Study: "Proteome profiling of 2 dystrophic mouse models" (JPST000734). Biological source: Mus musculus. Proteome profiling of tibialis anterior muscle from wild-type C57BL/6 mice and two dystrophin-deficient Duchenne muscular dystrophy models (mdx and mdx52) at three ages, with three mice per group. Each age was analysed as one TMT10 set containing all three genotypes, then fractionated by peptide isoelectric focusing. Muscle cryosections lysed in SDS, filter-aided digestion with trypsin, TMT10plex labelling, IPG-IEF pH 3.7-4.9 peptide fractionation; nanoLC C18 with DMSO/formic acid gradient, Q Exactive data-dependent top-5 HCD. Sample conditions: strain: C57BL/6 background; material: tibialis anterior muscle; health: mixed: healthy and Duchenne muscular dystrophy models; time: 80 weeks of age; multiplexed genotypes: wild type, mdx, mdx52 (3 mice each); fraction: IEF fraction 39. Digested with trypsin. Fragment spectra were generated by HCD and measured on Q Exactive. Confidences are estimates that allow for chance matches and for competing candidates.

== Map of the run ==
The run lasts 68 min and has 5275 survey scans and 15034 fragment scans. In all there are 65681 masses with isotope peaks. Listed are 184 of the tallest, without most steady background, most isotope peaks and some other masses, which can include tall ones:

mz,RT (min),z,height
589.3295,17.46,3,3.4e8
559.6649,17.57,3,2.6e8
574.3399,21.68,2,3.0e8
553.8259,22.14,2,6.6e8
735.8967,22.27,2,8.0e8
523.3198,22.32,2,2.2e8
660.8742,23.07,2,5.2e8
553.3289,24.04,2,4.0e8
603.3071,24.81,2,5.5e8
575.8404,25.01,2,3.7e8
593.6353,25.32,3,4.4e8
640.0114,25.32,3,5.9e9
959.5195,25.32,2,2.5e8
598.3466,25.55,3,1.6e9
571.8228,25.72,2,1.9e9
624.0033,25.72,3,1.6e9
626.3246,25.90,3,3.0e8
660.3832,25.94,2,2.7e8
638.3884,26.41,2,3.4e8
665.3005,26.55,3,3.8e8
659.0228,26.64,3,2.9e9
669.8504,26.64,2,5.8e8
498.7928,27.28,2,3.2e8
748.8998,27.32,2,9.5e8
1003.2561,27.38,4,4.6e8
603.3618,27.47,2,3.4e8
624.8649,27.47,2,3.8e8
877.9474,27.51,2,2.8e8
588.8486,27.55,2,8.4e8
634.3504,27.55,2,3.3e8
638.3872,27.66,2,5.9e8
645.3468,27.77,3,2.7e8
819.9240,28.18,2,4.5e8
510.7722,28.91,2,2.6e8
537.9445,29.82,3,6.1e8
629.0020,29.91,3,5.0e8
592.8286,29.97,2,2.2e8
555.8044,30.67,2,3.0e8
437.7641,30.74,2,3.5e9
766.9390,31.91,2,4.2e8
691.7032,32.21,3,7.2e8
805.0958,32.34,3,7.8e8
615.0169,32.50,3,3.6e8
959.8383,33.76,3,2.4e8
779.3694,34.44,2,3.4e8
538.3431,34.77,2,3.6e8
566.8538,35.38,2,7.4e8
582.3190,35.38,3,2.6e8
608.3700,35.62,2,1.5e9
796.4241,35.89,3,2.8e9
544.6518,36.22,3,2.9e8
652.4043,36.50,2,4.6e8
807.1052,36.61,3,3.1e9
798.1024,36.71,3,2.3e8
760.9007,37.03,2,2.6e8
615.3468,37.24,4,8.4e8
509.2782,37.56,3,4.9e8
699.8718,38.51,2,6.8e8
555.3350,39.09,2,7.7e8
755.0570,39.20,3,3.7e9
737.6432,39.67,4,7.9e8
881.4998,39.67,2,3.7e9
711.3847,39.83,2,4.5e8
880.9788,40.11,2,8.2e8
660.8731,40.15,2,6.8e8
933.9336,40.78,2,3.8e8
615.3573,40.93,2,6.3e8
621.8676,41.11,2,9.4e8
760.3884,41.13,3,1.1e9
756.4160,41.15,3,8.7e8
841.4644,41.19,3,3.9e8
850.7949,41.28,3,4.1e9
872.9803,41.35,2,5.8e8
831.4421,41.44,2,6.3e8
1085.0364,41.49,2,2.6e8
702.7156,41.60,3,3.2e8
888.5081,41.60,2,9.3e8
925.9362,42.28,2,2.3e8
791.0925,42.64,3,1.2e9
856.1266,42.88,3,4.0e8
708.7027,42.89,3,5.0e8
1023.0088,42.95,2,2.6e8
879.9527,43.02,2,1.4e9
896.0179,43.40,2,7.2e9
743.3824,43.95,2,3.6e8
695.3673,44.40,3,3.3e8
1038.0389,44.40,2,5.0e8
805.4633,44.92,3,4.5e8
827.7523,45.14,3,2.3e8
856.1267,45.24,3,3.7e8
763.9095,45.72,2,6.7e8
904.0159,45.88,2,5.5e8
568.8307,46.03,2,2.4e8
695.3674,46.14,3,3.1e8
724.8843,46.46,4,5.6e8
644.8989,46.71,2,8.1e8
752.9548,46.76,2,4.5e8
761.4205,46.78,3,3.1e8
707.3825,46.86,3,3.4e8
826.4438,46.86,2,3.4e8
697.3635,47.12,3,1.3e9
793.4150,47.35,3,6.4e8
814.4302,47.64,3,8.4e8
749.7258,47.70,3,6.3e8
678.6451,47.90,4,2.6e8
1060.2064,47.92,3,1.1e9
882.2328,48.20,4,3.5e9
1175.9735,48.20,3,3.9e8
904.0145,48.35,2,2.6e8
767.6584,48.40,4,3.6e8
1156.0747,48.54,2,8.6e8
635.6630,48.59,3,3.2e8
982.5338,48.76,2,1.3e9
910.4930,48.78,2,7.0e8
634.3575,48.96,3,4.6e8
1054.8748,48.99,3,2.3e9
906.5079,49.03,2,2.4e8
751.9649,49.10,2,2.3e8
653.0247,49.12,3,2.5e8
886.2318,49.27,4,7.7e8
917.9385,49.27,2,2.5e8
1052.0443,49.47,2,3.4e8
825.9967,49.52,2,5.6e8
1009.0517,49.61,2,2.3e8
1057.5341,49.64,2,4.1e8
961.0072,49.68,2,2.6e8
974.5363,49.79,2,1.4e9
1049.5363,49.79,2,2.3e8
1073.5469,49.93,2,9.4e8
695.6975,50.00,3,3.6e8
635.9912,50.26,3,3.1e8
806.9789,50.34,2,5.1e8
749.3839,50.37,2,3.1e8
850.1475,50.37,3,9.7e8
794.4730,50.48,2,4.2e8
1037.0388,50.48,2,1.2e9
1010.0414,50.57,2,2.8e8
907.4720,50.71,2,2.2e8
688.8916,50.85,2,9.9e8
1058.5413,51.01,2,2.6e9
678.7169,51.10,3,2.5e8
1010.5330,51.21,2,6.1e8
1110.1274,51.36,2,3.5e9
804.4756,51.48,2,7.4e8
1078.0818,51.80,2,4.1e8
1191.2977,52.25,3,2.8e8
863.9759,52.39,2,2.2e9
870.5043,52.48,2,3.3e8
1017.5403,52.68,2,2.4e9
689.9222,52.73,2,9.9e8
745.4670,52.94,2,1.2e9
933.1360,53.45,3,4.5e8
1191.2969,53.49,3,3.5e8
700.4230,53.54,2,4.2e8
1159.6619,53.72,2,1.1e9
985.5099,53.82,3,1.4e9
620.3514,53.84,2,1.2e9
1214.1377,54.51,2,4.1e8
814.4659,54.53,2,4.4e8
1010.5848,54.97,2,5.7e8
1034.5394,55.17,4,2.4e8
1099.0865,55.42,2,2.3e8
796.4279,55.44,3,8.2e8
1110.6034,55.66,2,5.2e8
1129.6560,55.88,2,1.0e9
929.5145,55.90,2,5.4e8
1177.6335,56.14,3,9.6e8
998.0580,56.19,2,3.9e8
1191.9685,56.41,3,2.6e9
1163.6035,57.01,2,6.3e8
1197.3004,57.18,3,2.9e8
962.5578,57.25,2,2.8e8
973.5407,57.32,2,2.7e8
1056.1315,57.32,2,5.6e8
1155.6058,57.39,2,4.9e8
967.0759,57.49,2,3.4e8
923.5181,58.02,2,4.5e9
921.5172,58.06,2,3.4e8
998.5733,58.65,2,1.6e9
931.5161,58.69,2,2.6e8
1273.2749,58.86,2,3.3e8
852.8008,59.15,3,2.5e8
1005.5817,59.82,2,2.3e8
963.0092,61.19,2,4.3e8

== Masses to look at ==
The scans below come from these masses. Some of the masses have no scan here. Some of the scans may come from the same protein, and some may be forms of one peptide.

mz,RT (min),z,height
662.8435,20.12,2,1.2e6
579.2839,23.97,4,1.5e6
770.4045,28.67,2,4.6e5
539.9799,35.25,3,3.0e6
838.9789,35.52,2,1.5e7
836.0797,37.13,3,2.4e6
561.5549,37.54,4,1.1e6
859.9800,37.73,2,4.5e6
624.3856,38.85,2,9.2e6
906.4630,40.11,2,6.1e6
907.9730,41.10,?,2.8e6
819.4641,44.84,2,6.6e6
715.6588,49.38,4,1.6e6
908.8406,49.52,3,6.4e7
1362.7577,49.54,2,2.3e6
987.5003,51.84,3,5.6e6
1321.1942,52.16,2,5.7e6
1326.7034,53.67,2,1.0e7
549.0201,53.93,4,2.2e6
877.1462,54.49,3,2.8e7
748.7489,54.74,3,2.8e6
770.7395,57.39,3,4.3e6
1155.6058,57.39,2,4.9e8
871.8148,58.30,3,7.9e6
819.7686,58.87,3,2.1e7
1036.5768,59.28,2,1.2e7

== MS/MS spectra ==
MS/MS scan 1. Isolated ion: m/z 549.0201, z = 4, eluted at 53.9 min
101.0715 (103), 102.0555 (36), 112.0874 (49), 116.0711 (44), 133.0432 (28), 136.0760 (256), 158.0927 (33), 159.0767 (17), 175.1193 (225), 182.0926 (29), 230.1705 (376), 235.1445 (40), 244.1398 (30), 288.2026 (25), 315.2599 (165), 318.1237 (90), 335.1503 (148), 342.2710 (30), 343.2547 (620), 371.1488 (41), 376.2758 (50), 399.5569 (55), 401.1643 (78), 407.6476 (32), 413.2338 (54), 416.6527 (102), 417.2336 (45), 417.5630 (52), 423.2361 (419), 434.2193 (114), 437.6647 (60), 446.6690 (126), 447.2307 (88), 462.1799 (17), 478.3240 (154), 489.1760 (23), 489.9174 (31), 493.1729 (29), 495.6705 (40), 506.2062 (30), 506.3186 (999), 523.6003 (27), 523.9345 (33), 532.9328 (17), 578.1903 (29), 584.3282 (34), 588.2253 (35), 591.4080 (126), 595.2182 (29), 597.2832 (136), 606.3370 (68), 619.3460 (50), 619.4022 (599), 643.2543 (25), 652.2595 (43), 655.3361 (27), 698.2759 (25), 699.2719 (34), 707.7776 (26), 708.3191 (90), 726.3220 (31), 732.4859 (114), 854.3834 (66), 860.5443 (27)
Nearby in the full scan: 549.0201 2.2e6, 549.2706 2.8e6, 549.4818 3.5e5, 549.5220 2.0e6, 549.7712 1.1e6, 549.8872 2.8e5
Suggested sequence: (tmt)-LYILQASPADAGEYVC(cam)R and a calcium ion in place of two protons (+37.947 Da), position not fixed by the fragments
Match confidence: probable, 90%
Assignments:
mz,ion
175.1193,y1
335.1503,y2
434.2193,y3
597.2832,y4
726.3220,y5
854.3834,y7
588.2253,y10++
343.2547,b1
506.3186,b2
619.4022,b3
732.4859,b4
860.5443,b5
158.0927,y1-NH3
318.1237,y2-NH3
708.3191,y5-H2O
495.6705,y8-NH3++
315.2599,a1
478.3240,a2
591.4080,a3
159.0767,int AS
101.0715,imm Q
102.0555,imm E
112.0874,imm R-NH3
133.0432,imm C(cam)
136.0760,imm Y
230.1705,tag ion

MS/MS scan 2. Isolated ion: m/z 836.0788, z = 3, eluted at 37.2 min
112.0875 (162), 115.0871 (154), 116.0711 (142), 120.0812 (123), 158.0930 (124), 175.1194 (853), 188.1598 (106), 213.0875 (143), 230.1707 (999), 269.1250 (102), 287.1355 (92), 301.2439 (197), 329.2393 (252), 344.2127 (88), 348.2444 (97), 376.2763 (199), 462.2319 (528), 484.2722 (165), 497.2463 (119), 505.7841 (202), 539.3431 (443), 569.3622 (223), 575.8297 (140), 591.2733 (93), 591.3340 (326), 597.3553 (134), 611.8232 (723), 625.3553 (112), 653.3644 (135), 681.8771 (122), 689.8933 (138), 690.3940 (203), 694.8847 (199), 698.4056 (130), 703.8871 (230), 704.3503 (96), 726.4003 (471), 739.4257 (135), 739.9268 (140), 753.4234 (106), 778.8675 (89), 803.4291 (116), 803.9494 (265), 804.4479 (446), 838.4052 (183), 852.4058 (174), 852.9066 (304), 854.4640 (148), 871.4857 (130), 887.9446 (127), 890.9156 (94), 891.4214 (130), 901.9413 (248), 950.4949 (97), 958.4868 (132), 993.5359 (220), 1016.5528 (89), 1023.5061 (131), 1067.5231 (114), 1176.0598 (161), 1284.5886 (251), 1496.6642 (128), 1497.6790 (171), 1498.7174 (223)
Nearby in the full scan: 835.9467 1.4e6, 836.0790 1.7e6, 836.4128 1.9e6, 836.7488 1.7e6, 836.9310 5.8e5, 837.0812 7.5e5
Suggested sequence: (tmt)-TH(ox)IEQRPDC(cam)SSFVIESAER
Match confidence: favoured, 75%
Competing matches: something unlisted [outside chance, 25%]
Assignments:
mz,ion
175.1194,y1
462.2319,y4
591.2733,y5
704.3503,y6
803.4291,y7
950.4949,y8
1284.5886,y11
1496.6642,y13
890.9156,y15++
484.2722,b2
597.3553,b3
726.4003,b4
854.4640,b5
505.7841,b6++
611.8232,b8++
778.8675,b11++
852.4058,b12++
901.9413,b13++
958.4868,b14++
158.0930,y1-NH3
287.1355,y2-NH3
993.5359,b6-NH3
569.3622,a3
698.4056,a4
213.0875,int PD
497.2463,int QRPD
112.0875,imm R-NH3
120.0812,imm F
230.1707,tag ion
852.9066,b12++ iso1
891.4214,y15++ iso1
1497.6790,y13 iso1

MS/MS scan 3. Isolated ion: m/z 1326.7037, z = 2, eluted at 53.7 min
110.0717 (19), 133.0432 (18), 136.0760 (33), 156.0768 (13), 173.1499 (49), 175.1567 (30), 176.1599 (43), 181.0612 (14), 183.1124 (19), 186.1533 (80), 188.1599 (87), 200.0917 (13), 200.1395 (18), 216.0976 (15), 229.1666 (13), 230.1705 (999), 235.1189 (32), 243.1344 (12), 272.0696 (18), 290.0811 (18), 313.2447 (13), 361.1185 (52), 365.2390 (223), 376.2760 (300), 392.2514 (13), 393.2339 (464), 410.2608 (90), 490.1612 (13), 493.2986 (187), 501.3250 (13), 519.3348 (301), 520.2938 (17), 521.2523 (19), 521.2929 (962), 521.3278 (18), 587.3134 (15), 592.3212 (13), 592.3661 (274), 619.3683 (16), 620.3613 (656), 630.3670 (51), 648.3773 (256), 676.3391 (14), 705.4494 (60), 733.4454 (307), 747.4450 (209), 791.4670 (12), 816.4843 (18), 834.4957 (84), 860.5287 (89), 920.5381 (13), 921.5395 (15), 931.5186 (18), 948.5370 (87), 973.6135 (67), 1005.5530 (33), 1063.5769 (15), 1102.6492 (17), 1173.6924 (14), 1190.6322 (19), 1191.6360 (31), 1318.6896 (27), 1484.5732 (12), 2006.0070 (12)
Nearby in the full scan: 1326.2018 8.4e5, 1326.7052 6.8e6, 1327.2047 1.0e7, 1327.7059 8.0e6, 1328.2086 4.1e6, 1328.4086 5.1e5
Suggested sequence: (tmt)-YQVITNGGQC(cam)EAELIVEE(me)K(tmt)
Match confidence: probable, 90%
Assignments:
mz,ion
376.2760,y1
519.3348,y2
648.3773,y3
747.4450,y4
860.5287,y5
973.6135,y6
1102.6492,y7
1173.6924,y8
393.2339,b1
521.2929,b2
620.3613,b3
733.4454,b4
834.4957,b5
948.5370,b6
1005.5530,b7
1190.6322,b9
501.3250,y2-H2O
630.3670,y3-H2O
816.4843,b5-H2O
365.2390,a1
493.2986,a2
592.3661,a3
705.4494,a4
920.5381,a6
216.0976,int TN
243.1344,int EL
272.0696,int C(cam)E-H2O
290.0811,int C(cam)E
361.1185,int C(cam)EA
490.1612,int C(cam)EAE
133.0432,imm C(cam)
136.0760,imm Y
230.1705,tag ion
921.5395,a6 iso1

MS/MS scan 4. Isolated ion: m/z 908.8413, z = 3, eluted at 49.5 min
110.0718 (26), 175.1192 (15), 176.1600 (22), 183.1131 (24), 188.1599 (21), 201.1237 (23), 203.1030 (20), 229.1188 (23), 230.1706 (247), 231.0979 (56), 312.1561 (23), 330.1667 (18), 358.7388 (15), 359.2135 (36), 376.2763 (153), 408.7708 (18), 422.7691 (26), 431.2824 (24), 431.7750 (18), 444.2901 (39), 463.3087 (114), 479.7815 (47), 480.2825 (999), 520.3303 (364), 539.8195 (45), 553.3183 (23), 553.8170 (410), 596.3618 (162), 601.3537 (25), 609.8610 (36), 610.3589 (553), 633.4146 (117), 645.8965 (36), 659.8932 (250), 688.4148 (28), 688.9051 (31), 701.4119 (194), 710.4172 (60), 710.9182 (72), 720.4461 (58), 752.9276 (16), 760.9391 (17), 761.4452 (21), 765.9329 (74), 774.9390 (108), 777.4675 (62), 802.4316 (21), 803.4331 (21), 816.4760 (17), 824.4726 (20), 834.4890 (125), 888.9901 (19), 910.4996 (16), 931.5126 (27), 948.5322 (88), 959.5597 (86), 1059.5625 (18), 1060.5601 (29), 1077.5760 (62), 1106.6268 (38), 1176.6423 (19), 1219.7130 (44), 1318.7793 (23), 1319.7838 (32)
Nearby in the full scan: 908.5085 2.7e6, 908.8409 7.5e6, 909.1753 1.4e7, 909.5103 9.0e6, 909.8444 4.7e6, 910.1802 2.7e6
Suggested sequence: (tmt)-EK(tmt)GADFLVTEVENGGSLGSK(tmt)
Match confidence: secure, 99%
Assignments:
mz,ion
376.2763,y1
463.3087,y2
520.3303,y3
633.4146,y4
720.4461,y5
777.4675,y6
834.4890,y7
948.5322,y8
1077.5760,y9
1176.6423,y10
359.2135,b1
358.7388,b2++
422.7691,b4++
959.5597,b5
480.2825,b5++
1106.6268,b6
553.8170,b6++
1219.7130,b7
610.3589,b7++
1318.7793,b8
659.8932,b8++
710.4172,b9++
774.9390,b10++
824.4726,b11++
888.9901,b12++
816.4760,y7-H2O
931.5126,y8-NH3
1059.5625,y9-H2O
601.3537,b7-H2O++
701.4119,b9-H2O++
765.9329,b10-H2O++
183.1131,int VT-H2O
201.1237,int VT
203.1030,int TE-CO
229.1188,int EV
231.0979,int TE
312.1561,int VTE-H2O
330.1667,int VTE
230.1706,tag ion
710.9182,b9++ iso1
1319.7838,b8 iso1

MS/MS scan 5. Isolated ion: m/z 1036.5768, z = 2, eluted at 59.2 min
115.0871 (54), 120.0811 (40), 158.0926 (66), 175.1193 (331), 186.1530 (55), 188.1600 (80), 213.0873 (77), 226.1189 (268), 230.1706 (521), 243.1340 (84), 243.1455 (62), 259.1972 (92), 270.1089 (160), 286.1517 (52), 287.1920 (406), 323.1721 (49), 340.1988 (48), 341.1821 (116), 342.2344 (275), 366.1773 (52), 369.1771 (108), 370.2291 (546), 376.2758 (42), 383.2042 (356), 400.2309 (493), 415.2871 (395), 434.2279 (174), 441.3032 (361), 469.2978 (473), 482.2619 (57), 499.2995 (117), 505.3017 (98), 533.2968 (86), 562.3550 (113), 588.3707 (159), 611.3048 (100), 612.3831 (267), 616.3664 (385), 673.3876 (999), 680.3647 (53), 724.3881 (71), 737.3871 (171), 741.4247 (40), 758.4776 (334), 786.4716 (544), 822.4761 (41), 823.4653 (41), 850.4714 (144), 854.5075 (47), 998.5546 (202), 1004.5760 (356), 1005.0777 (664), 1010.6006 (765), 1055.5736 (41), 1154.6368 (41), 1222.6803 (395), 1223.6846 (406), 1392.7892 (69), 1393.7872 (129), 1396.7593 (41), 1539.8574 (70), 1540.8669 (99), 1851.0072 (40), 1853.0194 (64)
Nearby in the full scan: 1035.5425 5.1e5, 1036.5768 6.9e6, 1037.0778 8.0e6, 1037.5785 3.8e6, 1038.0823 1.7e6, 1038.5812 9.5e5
Suggested sequence: (tmt)-GM(ox)VFGIPDGVLELVPQR
Match confidence: secure, 99%
Assignments:
mz,ion
175.1193,y1
400.2309,y3
499.2995,y4
612.3831,y5
741.4247,y6
854.5075,y7
1010.6006,y9
1222.6803,y11
1392.7892,y13
1539.8574,y14
287.1920,b1
434.2279,b2
533.2968,b3
680.3647,b4
737.3871,b5
850.4714,b6
158.0926,y1-NH3
286.1517,y2-NH3
383.2042,y3-NH3
370.2291,b2-CH4SO
469.2978,b3-CH4SO
616.3664,b4-CH4SO
673.3876,b5-CH4SO
786.4716,b6-CH4SO
998.5546,b8-CH4SO
1055.5736,b9-CH4SO
1154.6368,b10-CH4SO
259.1972,a1
505.3017,a3
822.4761,a6
1004.5760,precursor-CH4SO++
270.1089,int PDG
369.1771,int PDGV
482.2619,int PDGVL
611.3048,int PDGVLE
120.0811,imm F
230.1706,tag ion
1005.0777,precursor-CH4SO++ iso1
1223.6846,y11 iso1
1540.8669,y14 iso1

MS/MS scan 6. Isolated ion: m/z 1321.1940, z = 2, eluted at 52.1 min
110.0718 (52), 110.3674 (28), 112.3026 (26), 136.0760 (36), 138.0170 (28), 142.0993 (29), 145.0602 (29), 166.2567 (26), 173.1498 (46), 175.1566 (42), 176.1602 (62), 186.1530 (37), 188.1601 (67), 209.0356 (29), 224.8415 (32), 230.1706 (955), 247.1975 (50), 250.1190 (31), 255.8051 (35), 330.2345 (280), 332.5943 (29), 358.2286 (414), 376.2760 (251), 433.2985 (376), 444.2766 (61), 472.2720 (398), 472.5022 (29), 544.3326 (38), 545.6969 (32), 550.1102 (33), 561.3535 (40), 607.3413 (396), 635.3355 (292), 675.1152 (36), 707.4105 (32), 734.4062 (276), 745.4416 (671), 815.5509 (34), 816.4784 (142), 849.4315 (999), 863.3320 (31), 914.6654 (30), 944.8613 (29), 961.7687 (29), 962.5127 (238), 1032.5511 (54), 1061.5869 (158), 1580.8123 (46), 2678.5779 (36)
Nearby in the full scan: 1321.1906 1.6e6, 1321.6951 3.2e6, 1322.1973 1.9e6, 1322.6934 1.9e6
Suggested sequence: (tmt)-QNYVDLVSSLSSSSEAPSQGK(tmt)
Match confidence: secure, 99%
Assignments:
mz,ion
376.2760,y1
433.2985,y2
561.3535,y3
745.4416,y5
816.4784,y6
1032.5511,y8
1580.8123,y14
358.2286,b1
472.2720,b2
635.3355,b3
734.4062,b4
849.4315,b5
962.5127,b6
1061.5869,b7
544.3326,y3-NH3
330.2345,a1
444.2766,a2
607.3413,a3
136.0760,imm Y
230.1706,tag ion

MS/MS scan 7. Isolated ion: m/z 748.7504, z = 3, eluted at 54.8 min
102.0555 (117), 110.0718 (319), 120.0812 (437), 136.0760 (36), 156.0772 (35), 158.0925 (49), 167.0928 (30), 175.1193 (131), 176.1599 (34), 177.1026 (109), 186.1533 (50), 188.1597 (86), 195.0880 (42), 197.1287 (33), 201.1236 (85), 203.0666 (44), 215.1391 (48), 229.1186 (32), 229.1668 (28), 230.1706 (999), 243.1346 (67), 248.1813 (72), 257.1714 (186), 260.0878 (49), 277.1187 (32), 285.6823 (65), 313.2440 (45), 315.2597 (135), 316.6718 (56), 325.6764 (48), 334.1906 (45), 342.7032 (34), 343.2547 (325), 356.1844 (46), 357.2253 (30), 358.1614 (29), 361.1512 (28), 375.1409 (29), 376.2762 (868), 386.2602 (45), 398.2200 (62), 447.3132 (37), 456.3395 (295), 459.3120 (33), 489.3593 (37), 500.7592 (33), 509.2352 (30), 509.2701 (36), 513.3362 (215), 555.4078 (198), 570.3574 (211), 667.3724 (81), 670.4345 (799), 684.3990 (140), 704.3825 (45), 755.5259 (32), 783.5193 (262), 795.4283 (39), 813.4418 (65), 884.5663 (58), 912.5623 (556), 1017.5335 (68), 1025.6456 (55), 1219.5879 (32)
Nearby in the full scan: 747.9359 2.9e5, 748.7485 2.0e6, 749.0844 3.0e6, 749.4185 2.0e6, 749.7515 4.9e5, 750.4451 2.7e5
Suggested sequence: (tmt)-LLVDLELSDGFENGHK(tmt)
Match confidence: secure, 99%
Assignments:
mz,ion
376.2762,y1
513.3362,y2
257.1714,y2++
570.3574,y3
285.6823,y3++
684.3990,y4
342.7032,y4++
813.4418,y5
1017.5335,y7
509.2701,y7++
1219.5879,y9
343.2547,b1
456.3395,b2
555.4078,b3
670.4345,b4
783.5193,b5
912.5623,b6
1025.6456,b7
667.3724,y4-NH3
334.1906,y4-NH3++
795.4283,y5-H2O
398.2200,y5-H2O++
500.7592,y7-NH3++
315.2597,a1
755.5259,a5
884.5663,a6
167.0928,int GH-CO
195.0880,int GH
201.1236,int LS
203.0666,int SD
215.1391,int LE-CO
229.1186,int DL
243.1346,int LE
260.0878,int SDG
277.1187,int FE
358.1614,int DLE
102.0555,imm E
110.0718,imm H
120.0812,imm F
230.1706,tag ion

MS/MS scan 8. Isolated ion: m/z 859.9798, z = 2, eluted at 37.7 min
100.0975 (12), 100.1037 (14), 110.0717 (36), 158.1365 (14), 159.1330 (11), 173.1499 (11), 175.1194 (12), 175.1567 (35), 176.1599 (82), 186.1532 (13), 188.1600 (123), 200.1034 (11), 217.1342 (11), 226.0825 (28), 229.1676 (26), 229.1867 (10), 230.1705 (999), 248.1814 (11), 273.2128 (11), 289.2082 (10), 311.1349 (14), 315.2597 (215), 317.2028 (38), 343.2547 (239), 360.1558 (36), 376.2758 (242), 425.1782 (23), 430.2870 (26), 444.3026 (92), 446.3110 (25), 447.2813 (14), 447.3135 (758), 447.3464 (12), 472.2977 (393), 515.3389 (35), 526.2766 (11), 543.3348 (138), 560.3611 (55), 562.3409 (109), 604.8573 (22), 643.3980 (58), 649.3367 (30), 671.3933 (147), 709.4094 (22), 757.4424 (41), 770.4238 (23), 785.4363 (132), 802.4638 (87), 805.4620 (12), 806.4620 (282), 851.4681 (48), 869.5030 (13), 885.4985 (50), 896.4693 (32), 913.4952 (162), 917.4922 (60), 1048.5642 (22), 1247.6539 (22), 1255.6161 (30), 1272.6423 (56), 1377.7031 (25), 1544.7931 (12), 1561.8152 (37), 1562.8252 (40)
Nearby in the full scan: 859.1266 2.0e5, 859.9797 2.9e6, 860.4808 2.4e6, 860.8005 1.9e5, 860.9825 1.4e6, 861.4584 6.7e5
Suggested sequence: (tmt)-IEAQNQPFDAK(tmt)
Match confidence: secure, 99%
Assignments:
mz,ion
376.2758,y1
447.3135,y2
562.3409,y3
709.4094,y4
806.4620,y5
1048.5642,y7
1247.6539,y9
343.2547,b1
472.2977,b2
543.3348,b3
671.3933,b4
785.4363,b5
913.4952,b6
1272.6423,b9
430.2870,y2-NH3
917.4922,y6-NH3
896.4693,b6-NH3
1255.6161,b9-NH3
315.2597,a1
444.3026,a2
515.3389,a3
643.3980,a4
757.4424,a5
885.4985,a6
851.4681,precursor-NH3++
200.1034,int AQ
360.1558,int PFD
230.1705,tag ion

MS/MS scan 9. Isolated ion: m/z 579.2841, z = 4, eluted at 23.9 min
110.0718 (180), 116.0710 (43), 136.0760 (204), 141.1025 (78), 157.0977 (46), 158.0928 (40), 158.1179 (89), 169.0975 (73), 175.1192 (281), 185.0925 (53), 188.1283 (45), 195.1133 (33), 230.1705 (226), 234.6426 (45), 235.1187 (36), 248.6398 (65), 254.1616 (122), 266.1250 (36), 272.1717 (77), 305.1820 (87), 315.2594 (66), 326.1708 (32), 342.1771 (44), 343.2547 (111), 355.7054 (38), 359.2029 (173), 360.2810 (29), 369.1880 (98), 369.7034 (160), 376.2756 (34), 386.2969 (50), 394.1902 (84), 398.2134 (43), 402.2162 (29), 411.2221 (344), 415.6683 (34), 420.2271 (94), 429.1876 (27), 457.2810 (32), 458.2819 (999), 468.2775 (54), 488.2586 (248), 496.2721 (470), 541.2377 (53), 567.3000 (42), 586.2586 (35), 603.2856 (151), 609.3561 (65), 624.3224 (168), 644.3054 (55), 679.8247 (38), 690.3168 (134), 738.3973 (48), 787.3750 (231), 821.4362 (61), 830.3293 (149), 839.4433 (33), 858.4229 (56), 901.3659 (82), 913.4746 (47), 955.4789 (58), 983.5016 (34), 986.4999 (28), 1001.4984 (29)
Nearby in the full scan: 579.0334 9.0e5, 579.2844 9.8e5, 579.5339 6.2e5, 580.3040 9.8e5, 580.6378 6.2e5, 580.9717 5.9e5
Suggested sequence: (tmt)-LDPRN(deam)GDSSDAPAYGAHPSR isolated at M+1
Match confidence: probable, 90%
Assignments:
mz,ion
175.1192,y1
359.2029,y3
567.3000,y5
624.3224,y6
858.4229,y8
955.4789,y9
343.2547,b1
458.2819,b2
644.3054,b10++
679.8247,b11++
158.0928,y1-NH3
342.1771,y3-NH3
315.2594,a1
141.1025,int AP-CO
157.0977,int PS-CO
169.0975,int AP
185.0925,int PS
235.1187,int HP
254.1616,int PR
266.1250,int GAH
369.1880,int DPR
429.1876,int YGAH
541.2377,int PRN(deam)GD
110.0718,imm H
136.0760,imm Y
230.1705,tag ion

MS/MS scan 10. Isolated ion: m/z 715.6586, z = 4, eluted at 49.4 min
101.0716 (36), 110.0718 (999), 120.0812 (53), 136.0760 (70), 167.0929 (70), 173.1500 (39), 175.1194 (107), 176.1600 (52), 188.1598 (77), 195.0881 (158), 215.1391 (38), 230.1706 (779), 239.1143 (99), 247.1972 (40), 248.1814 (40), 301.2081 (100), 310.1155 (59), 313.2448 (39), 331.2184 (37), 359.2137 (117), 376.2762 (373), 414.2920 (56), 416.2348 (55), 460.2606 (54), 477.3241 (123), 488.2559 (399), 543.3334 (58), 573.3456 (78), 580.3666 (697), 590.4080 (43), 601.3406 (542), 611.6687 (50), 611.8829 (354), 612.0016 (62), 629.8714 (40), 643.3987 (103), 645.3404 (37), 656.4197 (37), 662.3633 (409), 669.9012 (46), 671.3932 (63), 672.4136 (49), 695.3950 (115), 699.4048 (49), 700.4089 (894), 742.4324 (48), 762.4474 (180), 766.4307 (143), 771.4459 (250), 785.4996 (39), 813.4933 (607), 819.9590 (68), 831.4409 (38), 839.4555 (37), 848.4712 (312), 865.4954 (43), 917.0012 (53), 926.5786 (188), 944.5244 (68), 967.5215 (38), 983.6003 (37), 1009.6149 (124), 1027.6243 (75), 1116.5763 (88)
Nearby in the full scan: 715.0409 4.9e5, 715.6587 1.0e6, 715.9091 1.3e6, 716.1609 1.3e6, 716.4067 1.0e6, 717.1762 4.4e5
Suggested sequence: (tmt)-EEIVLLTHGDSVDK(tmt)VADGFK(tmt)
Match confidence: secure, 99%
Assignments:
mz,ion
376.2762,y1
580.3666,y3
695.3950,y4
766.4307,y5
865.4954,y6
611.8829,y7++
762.4474,y10++
819.9590,y11++
848.4712,y12++
917.0012,y13++
611.6687,y13+++
967.5215,y14++
359.2137,b1
488.2559,b2
601.3406,b3
700.4089,b4
813.4933,b5
926.5786,b6
1027.6243,b7
1009.6149,b7-H2O
331.2184,a1
460.2606,a2
573.3456,a3
672.4136,a4
785.4996,a5
167.0929,int HG-CO
195.0881,int HG
215.1391,int LT
239.1143,int TH
310.1155,int HGD
643.3987,int DK(tmt)VA
110.0718,imm H
120.0812,imm F
230.1706,tag ion
612.0016,y13+++ iso1

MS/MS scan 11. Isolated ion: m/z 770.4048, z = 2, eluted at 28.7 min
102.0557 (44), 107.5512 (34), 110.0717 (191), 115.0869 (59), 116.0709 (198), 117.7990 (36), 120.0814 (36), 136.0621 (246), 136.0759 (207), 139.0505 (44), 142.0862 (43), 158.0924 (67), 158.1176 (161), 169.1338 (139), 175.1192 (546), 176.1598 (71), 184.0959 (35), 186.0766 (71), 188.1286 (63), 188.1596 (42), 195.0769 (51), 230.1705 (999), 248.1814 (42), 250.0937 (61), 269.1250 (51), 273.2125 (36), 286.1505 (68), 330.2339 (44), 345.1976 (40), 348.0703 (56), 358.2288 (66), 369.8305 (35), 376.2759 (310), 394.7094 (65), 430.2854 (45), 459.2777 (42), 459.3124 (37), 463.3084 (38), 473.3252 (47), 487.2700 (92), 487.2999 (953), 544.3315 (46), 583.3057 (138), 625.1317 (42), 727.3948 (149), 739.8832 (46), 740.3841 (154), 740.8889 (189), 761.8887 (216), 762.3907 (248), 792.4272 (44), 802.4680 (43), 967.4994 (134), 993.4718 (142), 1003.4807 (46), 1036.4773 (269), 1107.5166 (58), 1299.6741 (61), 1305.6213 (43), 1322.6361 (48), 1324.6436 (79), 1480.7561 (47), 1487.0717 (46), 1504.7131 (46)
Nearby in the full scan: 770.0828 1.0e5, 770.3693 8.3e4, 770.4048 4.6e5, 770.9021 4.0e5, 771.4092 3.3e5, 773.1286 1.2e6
Suggested sequence: unknown

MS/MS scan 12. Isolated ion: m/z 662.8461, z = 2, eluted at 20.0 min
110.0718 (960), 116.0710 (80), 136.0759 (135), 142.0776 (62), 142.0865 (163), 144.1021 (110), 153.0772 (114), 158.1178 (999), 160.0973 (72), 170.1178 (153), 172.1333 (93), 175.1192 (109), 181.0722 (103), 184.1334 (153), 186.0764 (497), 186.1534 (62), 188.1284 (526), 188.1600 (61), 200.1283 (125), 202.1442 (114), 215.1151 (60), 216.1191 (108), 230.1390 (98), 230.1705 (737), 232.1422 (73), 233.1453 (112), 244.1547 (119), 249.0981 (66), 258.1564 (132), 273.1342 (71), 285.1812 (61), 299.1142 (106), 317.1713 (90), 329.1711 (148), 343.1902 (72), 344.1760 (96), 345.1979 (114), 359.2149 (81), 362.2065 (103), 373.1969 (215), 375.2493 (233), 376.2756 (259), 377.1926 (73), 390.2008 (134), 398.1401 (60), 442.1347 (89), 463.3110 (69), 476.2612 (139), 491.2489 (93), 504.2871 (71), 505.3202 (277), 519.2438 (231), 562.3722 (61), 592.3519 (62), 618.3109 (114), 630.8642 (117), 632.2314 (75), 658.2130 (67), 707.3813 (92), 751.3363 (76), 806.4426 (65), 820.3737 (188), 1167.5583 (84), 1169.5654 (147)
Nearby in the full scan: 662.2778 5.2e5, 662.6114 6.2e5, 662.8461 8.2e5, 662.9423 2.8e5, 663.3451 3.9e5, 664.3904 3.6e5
Suggested sequence: (tmt)-C(cam)EVSDEK(tmt)
Match confidence: probable, 95%
Assignments:
mz,ion
376.2756,y1
505.3202,y2
707.3813,y4
806.4426,y5
390.2008,b1
519.2438,b2
618.3109,b3
820.3737,b5
362.2065,a1
491.2489,a2
230.1705,tag ion

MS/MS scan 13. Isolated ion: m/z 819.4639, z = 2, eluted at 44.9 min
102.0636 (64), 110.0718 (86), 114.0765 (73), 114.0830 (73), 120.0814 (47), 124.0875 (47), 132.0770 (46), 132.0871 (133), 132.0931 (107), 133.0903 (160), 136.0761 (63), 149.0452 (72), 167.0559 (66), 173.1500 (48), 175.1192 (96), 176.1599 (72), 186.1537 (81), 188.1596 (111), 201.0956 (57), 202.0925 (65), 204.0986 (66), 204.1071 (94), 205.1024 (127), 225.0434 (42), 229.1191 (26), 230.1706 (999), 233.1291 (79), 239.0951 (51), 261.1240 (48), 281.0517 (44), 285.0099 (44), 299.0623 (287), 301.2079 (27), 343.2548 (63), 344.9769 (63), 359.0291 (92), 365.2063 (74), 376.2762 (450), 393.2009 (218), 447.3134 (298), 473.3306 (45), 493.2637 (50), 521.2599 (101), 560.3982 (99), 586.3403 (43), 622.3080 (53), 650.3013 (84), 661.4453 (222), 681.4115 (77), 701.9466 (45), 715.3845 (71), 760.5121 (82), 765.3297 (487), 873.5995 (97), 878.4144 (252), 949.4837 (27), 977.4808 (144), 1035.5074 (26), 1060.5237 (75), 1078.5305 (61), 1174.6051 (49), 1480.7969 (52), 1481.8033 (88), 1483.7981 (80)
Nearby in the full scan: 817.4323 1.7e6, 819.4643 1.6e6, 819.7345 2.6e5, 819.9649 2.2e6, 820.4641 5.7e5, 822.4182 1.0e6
Suggested sequence: (tmt)-M(diox)QEDLVTLAK(tmt)
Match confidence: probable, 90%
Assignments:
mz,ion
376.2762,y1
447.3134,y2
560.3982,y3
661.4453,y4
760.5121,y5
873.5995,y6
393.2009,b1
521.2599,b2
650.3013,b3
765.3297,b4
878.4144,b5
977.4808,b6
1078.5305,b7
1060.5237,b7-H2O
365.2063,a1
493.2637,a2
622.3080,a3
949.4837,a6
229.1191,int DL
230.1706,tag ion

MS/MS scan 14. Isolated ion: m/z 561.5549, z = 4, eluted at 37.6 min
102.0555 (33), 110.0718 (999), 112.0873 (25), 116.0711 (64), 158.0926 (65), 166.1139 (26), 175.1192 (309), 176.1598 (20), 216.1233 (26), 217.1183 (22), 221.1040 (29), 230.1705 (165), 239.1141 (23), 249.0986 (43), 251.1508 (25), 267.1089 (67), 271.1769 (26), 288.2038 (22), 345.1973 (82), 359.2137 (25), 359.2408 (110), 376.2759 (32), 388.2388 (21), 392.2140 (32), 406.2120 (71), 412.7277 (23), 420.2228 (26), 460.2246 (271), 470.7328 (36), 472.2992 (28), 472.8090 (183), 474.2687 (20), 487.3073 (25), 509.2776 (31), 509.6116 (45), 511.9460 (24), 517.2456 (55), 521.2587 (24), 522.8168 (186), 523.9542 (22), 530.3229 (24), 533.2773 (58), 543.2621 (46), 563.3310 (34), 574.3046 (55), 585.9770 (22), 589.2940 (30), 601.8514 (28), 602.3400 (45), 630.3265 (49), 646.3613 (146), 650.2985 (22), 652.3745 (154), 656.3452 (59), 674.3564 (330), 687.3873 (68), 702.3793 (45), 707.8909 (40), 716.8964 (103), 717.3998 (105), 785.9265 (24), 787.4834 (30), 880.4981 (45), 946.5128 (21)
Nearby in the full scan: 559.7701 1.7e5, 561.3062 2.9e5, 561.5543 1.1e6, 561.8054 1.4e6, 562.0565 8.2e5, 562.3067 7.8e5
Suggested sequence: (tmt)-DDTLHETE(me)DVK(tmt)EAIR
Match confidence: probable, 85%
Competing matches: something unlisted [outside chance, 15%]
Assignments:
mz,ion
175.1192,y1
288.2038,y2
359.2408,y3
472.8090,y6++
530.3229,y7++
601.8514,y8++
652.3745,y9++
716.8964,y10++
523.9542,y11+++
345.1973,b1
460.2246,b2
674.3564,b4
406.2120,b5++
470.7328,b6++
521.2587,b7++
650.2985,b9++
585.9770,b11+++
158.0926,y1-NH3
271.1769,y2-NH3
707.8909,y10-H2O++
543.2621,b3-H2O
656.3452,b4-H2O
533.2773,a3
646.3613,a4
239.1141,int HE-CO
249.0986,int HE-H2O
251.1508,int LH
267.1089,int HE
487.3073,int K(tmt)E
102.0555,imm E
110.0718,imm H
112.0873,imm R-NH3
230.1705,tag ion
717.3998,y10++ iso1

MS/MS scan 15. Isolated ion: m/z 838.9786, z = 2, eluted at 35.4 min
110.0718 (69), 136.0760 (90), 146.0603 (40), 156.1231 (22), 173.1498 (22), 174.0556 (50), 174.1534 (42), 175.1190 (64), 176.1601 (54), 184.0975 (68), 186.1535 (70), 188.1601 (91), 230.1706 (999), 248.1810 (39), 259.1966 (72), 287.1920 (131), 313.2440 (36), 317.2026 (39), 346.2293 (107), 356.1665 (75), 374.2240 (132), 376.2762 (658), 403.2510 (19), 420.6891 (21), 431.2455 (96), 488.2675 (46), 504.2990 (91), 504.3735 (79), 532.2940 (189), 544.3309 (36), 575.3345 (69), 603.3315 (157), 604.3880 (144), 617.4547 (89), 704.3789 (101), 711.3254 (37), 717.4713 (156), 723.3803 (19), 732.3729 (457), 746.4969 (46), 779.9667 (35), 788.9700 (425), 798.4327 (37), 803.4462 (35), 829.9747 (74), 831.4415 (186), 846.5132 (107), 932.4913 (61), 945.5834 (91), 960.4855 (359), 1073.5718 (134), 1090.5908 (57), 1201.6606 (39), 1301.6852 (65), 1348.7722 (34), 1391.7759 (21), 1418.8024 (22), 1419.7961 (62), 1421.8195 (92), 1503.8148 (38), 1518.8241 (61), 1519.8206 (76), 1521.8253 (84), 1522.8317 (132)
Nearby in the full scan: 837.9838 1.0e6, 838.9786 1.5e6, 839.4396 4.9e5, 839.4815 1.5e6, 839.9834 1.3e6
Suggested sequence: (tmt)-GSGTAEVELK(succ)K(tmt)
Match confidence: probable, 90%
Assignments:
mz,ion
376.2762,y1
604.3880,y2
717.4713,y3
846.5132,y4
945.5834,y5
287.1920,b1
374.2240,b2
431.2455,b3
532.2940,b4
603.3315,b5
732.3729,b6
831.4415,b7
960.4855,b8
1073.5718,b9
1301.6852,b10
259.1966,a1
346.2293,a2
403.2510,a3
504.2990,a4
575.3345,a5
704.3789,a6
803.4462,a7
932.4913,a8
829.9747,precursor-H2O++
230.1706,tag ion

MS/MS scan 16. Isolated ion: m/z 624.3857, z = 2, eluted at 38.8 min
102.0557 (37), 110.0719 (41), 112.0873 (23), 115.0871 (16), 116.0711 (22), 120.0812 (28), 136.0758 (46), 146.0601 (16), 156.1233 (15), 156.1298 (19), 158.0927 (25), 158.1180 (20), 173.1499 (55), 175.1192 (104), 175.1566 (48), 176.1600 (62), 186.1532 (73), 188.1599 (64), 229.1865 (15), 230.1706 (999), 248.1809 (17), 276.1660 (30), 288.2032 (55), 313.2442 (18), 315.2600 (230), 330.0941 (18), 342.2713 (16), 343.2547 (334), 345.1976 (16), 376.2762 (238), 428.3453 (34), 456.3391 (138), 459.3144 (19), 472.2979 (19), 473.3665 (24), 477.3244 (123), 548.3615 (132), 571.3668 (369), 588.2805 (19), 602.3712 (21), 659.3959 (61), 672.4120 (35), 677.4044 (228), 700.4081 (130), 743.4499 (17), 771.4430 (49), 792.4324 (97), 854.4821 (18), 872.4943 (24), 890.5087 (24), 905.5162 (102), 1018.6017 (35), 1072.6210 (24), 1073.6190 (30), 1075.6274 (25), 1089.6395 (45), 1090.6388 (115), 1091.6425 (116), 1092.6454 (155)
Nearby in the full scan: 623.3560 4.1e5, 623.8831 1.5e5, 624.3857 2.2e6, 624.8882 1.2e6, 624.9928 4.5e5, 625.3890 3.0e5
Suggested sequence: (tmt)-LLDEATK(tmt)
Match confidence: secure, 99%
Assignments:
mz,ion
376.2762,y1
477.3244,y2
548.3615,y3
677.4044,y4
792.4324,y5
905.5162,y6
343.2547,b1
456.3391,b2
571.3668,b3
700.4081,b4
771.4430,b5
872.4943,b6
459.3144,y2-H2O
659.3959,y4-H2O
854.4821,b6-H2O
315.2600,a1
428.3453,a2
672.4120,a4
743.4499,a5
102.0557,imm E
230.1706,tag ion

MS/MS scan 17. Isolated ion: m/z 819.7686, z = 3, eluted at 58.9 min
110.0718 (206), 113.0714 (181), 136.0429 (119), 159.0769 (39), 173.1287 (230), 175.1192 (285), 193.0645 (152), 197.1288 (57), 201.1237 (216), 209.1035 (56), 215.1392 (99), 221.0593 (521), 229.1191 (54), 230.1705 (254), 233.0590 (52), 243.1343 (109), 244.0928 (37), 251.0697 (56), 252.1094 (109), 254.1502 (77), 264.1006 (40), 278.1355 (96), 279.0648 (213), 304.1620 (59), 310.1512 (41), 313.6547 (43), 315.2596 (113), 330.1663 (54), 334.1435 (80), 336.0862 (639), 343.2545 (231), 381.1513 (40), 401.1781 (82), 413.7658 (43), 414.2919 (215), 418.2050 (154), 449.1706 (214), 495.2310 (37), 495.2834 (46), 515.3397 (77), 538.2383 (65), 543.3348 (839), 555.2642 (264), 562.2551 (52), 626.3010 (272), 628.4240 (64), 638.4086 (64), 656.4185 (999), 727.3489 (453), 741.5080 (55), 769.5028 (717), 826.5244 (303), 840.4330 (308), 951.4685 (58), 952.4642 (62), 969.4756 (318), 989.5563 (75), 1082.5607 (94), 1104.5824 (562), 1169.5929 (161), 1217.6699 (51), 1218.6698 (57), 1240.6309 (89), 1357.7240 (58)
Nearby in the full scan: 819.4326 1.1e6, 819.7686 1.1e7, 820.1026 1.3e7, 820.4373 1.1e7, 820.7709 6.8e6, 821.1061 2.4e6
Suggested sequence: (tmt)-IAELLGM(diox)DLASLEITAHNER
Match confidence: probable, 90%
Assignments:
mz,ion
175.1192,y1
304.1620,y2
418.2050,y3
555.2642,y4
278.1355,y4++
626.3010,y5
313.6547,y5++
727.3489,y6
840.4330,y7
969.4756,y8
1082.5607,y9
1169.5929,y10
1240.6309,y11
343.2545,b1
414.2919,b2
543.3348,b3
656.4185,b4
769.5028,b5
826.5244,b6
989.5563,b7
1104.5824,b8
1217.6699,b9
401.1781,y3-NH3
538.2383,y4-NH3
951.4685,y8-H2O
638.4086,b4-H2O
1357.7240,b11-H2O
315.2596,a1
515.3397,a3
628.4240,a4
741.5080,a5
159.0769,int AS
173.1287,int SL-CO
193.0645,int GM(diox)-CO
197.1288,int IT-H2O
201.1237,int SL
209.1035,int AH
215.1392,int IT
221.0593,int GM(diox)
229.1191,int DL
243.1343,int EL
244.0928,int NE
251.0697,int M(diox)D-CO
252.1094,int HN
279.0648,int M(diox)D
310.1512,int TAH
330.1663,int SLE
334.1435,int LGM(diox)
336.0862,int GM(diox)D
381.1513,int HNE
449.1706,int LGM(diox)D
110.0718,imm H
230.1705,tag ion
952.4642,y8-H2O iso1
1218.6698,b9 iso1

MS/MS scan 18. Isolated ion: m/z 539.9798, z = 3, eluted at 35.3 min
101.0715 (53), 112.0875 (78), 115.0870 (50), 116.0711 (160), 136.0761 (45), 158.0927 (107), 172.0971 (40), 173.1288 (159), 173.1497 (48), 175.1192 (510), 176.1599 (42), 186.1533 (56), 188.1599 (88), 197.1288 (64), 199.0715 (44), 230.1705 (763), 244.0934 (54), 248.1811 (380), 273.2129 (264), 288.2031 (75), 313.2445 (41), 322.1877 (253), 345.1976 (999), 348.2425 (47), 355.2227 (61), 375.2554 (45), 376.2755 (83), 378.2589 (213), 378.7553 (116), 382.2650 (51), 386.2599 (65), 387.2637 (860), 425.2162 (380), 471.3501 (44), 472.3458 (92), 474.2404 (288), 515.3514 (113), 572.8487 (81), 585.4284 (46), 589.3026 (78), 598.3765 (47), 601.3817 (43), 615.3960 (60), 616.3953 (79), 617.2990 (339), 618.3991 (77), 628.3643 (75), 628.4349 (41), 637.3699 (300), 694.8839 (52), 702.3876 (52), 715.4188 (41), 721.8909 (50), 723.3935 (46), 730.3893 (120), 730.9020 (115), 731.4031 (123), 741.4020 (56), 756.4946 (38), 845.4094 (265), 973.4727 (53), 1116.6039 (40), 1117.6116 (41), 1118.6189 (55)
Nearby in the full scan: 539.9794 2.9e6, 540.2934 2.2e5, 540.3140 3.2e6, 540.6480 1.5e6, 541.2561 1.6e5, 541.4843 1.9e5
Suggested sequence: (tmt)-DEEIEQLK(tmt)R
Match confidence: uncertain, 45%
Competing matches: (tmt)-DEEIEQIK(tmt)R [uncertain, 45%]
I/L variants: identical fragment masses.
Assignments (best match):
mz,ion
175.1192,y1
387.2637,y4++
572.8487,y7++
637.3699,y8++
345.1976,b1
474.2404,b2
845.4094,b5
973.4727,b6
158.0927,y1-NH3
515.3514,y2-NH3
628.4349,y3-NH3
756.4946,y4-NH3
628.3643,y8-H2O++
471.3501,int LK(tmt)
101.0715,imm Q
112.0875,imm R-NH3
230.1705,tag ion

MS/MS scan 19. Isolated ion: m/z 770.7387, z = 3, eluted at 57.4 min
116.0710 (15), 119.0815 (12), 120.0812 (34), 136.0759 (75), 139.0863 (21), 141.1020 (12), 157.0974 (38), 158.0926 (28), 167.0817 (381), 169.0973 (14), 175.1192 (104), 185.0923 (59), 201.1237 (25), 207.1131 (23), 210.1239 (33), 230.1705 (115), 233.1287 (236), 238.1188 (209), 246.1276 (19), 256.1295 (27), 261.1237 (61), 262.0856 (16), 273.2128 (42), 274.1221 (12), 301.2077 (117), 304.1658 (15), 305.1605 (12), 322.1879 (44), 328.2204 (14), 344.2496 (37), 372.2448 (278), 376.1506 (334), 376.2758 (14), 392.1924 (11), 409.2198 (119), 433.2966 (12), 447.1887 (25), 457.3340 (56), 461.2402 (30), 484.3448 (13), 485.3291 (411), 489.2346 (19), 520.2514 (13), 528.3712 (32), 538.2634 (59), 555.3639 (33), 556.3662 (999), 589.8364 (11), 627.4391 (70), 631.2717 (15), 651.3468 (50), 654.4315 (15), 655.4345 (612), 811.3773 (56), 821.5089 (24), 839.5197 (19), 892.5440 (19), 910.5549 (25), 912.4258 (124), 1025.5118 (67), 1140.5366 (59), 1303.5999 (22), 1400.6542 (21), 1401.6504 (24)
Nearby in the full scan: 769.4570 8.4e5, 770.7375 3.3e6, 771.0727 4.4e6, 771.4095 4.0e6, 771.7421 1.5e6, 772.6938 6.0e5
Suggested sequence: (tmt)-AAIAVPSAPYDITC(cam)LESFR
Match confidence: secure, 99%
Assignments:
mz,ion
175.1192,y1
322.1879,y2
409.2198,y3
538.2634,y4
651.3468,y5
811.3773,y6
912.4258,y7
1025.5118,y8
1140.5366,y9
1303.5999,y10
1400.6542,y11
301.2077,b1
372.2448,b2
485.3291,b3
556.3662,b4
655.4345,b5
839.5197,b7
910.5549,b8
158.0926,y1-NH3
305.1605,y2-NH3
392.1924,y3-NH3
520.2514,y4-H2O
261.1237,y4-NH3++
821.5089,b7-H2O
892.5440,b8-H2O
273.2128,a1
344.2496,a2
457.3340,a3
528.3712,a4
627.4391,a5
141.1020,int AP-CO
157.0974,int PS-CO
167.0817,int PS-H2O
169.0973,int AP
185.0923,int PS
238.1188,int PSA-H2O
246.1276,int C(cam)L-CO
256.1295,int PSA
262.0856,int TC(cam)
274.1221,int C(cam)L
376.1506,int PYD
447.1887,int APYD
489.2346,int PYDI
631.2717,int PSAPYD
120.0812,imm F
136.0759,imm Y
230.1705,tag ion
1401.6504,y11 iso1

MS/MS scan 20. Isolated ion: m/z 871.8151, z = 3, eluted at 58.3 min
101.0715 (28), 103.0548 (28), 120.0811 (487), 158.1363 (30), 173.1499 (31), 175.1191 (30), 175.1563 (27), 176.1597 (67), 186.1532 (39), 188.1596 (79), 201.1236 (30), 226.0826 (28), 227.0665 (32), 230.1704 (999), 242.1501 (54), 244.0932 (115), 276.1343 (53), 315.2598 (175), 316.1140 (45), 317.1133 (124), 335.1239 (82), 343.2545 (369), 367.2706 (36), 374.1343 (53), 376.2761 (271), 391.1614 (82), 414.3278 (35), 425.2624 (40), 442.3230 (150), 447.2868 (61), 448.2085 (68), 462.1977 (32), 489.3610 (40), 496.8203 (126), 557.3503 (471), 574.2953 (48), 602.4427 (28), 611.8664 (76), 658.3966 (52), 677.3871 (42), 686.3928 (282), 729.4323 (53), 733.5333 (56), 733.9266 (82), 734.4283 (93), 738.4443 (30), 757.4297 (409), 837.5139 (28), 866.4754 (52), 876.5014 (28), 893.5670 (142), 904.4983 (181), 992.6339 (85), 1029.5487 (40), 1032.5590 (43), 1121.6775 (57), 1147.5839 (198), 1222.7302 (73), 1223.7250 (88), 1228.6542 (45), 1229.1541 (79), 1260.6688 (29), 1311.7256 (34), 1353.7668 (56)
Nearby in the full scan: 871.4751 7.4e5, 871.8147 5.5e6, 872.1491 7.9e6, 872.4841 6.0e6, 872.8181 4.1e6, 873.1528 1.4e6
Suggested sequence: (tmt)-LVDEAFQDLMTEVC(cam)K(tmt)K(tmt)
Match confidence: secure, 99%
Assignments:
mz,ion
376.2761,y1
733.5333,y2
367.2706,y2++
893.5670,y3
447.2868,y3++
992.6339,y4
496.8203,y4++
1121.6775,y5
1222.7302,y6
611.8664,y6++
1353.7668,y7
677.3871,y7++
733.9266,y8++
343.2545,b1
442.3230,b2
557.3503,b3
686.3928,b4
757.4297,b5
904.4983,b6
1032.5590,b7
1147.5839,b8
1260.6688,b9
315.2598,a1
414.3278,a2
658.3966,a4
729.4323,a5
876.5014,a6
244.0932,int QD
276.1343,int FQ
316.1140,int DEA
391.1614,int FQD
462.1977,int AFQD
101.0715,imm Q
120.0811,imm F
230.1704,tag ion
734.4283,y8++ iso1
1223.7250,y6 iso1

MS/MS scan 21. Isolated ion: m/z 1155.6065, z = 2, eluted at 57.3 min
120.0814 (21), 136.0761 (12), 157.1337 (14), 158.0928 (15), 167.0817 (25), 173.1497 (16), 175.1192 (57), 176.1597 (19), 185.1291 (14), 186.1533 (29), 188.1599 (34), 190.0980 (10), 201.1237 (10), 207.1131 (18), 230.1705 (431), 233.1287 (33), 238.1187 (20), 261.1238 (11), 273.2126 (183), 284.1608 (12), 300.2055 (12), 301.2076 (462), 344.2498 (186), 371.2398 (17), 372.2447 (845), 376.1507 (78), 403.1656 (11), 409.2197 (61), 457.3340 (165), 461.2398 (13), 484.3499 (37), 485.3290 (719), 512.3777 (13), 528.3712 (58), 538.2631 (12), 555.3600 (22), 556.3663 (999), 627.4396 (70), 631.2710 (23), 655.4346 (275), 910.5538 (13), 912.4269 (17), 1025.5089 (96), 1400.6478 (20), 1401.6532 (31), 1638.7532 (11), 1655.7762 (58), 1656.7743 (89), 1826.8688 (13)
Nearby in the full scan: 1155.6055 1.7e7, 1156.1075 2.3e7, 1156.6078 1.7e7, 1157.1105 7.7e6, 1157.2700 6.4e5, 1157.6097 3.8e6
The same neutral mass as scan 19, at another charge and at about the same time. Recurring here: that scan's b5, b8, y1, y3, y4, y7, y8 and y11.
Suggested sequence: (tmt)-AAIAVPSAPYDITC(cam)LESFR
Match confidence: secure, 99%
Assignments:
mz,ion
175.1192,y1
409.2197,y3
538.2631,y4
912.4269,y7
1025.5089,y8
1400.6478,y11
1655.7762,y14
301.2076,b1
372.2447,b2
485.3290,b3
556.3663,b4
655.4346,b5
910.5538,b8
158.0928,y1-NH3
1638.7532,y14-NH3
273.2126,a1
344.2498,a2
457.3340,a3
528.3712,a4
627.4396,a5
157.1337,int AI-CO
185.1291,int AI
233.1287,int PY-CO
261.1238,int PY
284.1608,int VPS
376.1507,int PYD
403.1656,int C(cam)LE
631.2710,int PSAPYD
120.0814,imm F
136.0761,imm Y
230.1705,tag ion
1401.6532,y11 iso1
1656.7743,y14 iso1

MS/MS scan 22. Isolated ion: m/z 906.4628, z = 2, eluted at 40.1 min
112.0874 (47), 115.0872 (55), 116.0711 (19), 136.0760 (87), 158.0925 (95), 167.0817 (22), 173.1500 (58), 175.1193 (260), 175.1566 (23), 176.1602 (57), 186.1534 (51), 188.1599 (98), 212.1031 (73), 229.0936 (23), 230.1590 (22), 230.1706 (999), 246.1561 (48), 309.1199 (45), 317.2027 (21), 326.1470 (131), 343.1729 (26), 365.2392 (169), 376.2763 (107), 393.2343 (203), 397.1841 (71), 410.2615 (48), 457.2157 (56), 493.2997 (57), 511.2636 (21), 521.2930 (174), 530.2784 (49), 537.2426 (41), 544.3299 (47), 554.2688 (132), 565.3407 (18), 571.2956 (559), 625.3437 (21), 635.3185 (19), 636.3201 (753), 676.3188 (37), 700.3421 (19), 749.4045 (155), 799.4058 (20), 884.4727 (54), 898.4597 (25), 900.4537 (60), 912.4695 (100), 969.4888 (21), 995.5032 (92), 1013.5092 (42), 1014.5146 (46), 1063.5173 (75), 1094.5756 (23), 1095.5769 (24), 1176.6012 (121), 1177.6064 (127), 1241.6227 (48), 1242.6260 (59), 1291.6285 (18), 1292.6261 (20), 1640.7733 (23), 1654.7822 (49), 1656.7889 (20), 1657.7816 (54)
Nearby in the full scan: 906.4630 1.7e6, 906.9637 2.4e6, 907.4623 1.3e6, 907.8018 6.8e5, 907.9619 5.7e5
Suggested sequence: (tmt)-YQDLYTVEPNNAR
Match confidence: secure, 99%
Assignments:
mz,ion
175.1193,y1
246.1561,y2
571.2956,y5
700.3421,y6
799.4058,y7
900.4537,y8
1063.5173,y9
1176.6012,y10
1291.6285,y11
393.2343,b1
521.2930,b2
636.3201,b3
749.4045,b4
912.4695,b5
1013.5092,b6
1241.6227,b8
158.0925,y1-NH3
343.1729,y3-NH3
457.2157,y4-NH3
554.2688,y5-NH3
995.5032,b6-H2O
1094.5756,b7-H2O
365.2392,a1
493.2997,a2
884.4727,a5
212.1031,int PN
229.0936,int NN
326.1470,int PNN
397.1841,int PNNA
112.0874,imm R-NH3
136.0760,imm Y
230.1706,tag ion
1014.5146,b6 iso1
1095.5769,b7-H2O iso1
1177.6064,y10 iso1
1242.6260,b8 iso1
1292.6261,y11 iso1

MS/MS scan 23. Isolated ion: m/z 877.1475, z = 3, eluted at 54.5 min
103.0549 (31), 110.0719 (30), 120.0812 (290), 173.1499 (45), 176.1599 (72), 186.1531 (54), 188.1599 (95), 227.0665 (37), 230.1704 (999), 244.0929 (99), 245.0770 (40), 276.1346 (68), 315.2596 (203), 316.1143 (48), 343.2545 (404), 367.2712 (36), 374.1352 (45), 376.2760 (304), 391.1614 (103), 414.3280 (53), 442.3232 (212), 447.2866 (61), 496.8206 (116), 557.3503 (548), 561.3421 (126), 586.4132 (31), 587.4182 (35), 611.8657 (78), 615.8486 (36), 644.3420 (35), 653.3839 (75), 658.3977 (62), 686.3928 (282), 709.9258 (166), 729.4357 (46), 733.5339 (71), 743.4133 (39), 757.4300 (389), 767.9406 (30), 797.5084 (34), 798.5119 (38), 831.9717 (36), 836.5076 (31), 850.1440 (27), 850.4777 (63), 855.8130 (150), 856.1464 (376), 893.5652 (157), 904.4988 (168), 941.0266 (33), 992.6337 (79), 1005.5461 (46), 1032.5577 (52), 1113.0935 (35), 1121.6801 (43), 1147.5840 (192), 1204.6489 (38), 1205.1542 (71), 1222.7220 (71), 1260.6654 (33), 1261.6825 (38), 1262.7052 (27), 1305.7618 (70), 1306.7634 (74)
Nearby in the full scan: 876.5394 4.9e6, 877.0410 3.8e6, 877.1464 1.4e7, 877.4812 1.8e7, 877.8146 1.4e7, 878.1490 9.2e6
Against scan 20, this peptide measures about 16.00 Da heavier. Recurring here: scan 20's y2++, y3, y3++, y4, y4++, y5, y6 and y6++.
Suggested sequence: (tmt)-LVDEAFQDLM(ox)TEVC(cam)K(tmt)K(tmt)
Match confidence: secure, 99%
Assignments:
mz,ion
376.2760,y1
733.5339,y2
367.2712,y2++
893.5652,y3
447.2866,y3++
992.6337,y4
496.8206,y4++
1121.6801,y5
561.3421,y5++
1222.7220,y6
611.8657,y6++
343.2545,b1
442.3232,b2
557.3503,b3
686.3928,b4
757.4300,b5
904.4988,b6
1032.5577,b7
1147.5840,b8
1260.6654,b9
1305.7618,y7-CH4SO
315.2596,a1
414.3280,a2
658.3977,a4
729.4357,a5
855.8130,precursor-CH4SO+++
227.0665,int DE-H2O
244.0929,int QD
245.0770,int DE
276.1346,int FQ
316.1143,int DEA
391.1614,int FQD
120.0812,imm F
230.1704,tag ion
856.1464,precursor-CH4SO+++ iso1
1306.7634,y7-CH4SO iso1
Probably mixed in: (tmt)-DGLEVIVPNPIK(tmt)/2 at m/z 876.54, with y3 586.4132, b4 644.3420, b5 743.4133, y5 797.5084

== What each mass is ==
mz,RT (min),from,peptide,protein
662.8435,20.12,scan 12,(tmt)-C(cam)EVSDEK(tmt),Mybpc2
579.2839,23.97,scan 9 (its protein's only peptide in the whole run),(tmt)-LDPRN(deam)GDSSDAPAYGAHPSR isolated at M+1,Tor1aip1 (or a close relative) (rests on one peptide)
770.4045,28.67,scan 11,unknown,-
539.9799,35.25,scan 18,(tmt)-DEEIEQLK(tmt)R (I or L uncertain),Myh3
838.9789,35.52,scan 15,(tmt)-GSGTAEVELK(succ)K(tmt),Pkm
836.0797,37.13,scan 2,(tmt)-TH(ox)IEQRPDC(cam)SSFVIESAER (uncertain),"Mybpc2, if the peptide is right"
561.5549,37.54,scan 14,(tmt)-DDTLHETE(me)DVK(tmt)EAIR,Uqcrb
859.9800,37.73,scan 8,(tmt)-IEAQNQPFDAK(tmt),Myh3
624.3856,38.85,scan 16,(tmt)-LLDEATK(tmt),Ryr1
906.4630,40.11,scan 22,(tmt)-YQDLYTVEPNNAR,Cacna2d1
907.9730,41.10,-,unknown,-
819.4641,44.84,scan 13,(tmt)-M(diox)QEDLVTLAK(tmt),Cacna2d1
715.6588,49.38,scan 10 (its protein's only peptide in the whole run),(tmt)-EEIVLLTHGDSVDK(tmt)VADGFK(tmt),Gmps (rests on one peptide)
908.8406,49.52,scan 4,(tmt)-EK(tmt)GADFLVTEVENGGSLGSK(tmt),Pkm
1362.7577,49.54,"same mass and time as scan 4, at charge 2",(tmt)-EK(tmt)GADFLVTEVENGGSLGSK(tmt),Pkm
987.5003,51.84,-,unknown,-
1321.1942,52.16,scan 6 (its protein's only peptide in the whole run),(tmt)-QNYVDLVSSLSSSSEAPSQGK(tmt),Eci2 (rests on one peptide)
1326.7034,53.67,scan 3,(tmt)-YQVITNGGQC(cam)EAELIVEE(me)K(tmt),Mybpc2
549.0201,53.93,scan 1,"(tmt)-LYILQASPADAGEYVC(cam)R plus a calcium ion in place of two protons (+37.947 Da), site not determined",a variant or close relative of Hspg2
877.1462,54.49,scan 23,(tmt)-LVDEAFQDLM(ox)TEVC(cam)K(tmt)K(tmt),Myom1
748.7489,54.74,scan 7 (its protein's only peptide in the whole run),(tmt)-LLVDLELSDGFENGHK(tmt),Tor1aip2 (rests on one peptide)
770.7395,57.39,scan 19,(tmt)-AAIAVPSAPYDITC(cam)LESFR,a variant or close relative of Myom1
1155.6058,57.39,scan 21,(tmt)-AAIAVPSAPYDITC(cam)LESFR,a variant or close relative of Myom1
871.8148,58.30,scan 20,(tmt)-LVDEAFQDLMTEVC(cam)K(tmt)K(tmt),Myom1
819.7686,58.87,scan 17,(tmt)-IAELLGM(diox)DLASLEITAHNER,Ryr1
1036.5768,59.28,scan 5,(tmt)-GM(ox)VFGIPDGVLELVPQR,Hspg2

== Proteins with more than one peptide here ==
- Scans 1 and 5: 2 peptides of Basement membrane-specific heparan sulfate proteoglycan core protein (Hspg2, Q05793) or of its close relatives.
- Scans 3 and 12: 2 peptides of Myosin-binding protein C, fast-type (Mybpc2, Q5XKE0). These scans cover residues 414-432 and 455-461 of its 1136 residues. Scan 2 may belong here too.
- Scans 4 and 15: 2 peptides of Pyruvate kinase PKM (Pkm, P52480). These scans cover residues 126-136 and 187-206 of its 531 residues.
- Scans 8 and 18: 2 peptides of Myosin-3 (Myh3, P13541). These scans cover residues 25-35 and 1581-1589 of its 1940 residues.
- Scans 13 and 22: 2 peptides of Voltage-dependent calcium channel subunit alpha-2/delta-1 (Cacna2d1, O08532). These scans cover residues 40-49 and 64-76 of its 1103 residues.
- Scans 16 and 17: 2 peptides of Ryanodine receptor 1 (Ryr1, E9PZQ0). These scans cover residues 1027-1033 and 4735-4754 of its 5035 residues.
- Scans 19, 20, 21 and 23: 2 peptides of Myomesin-1 (Myom1, Q62234) or of its close relatives.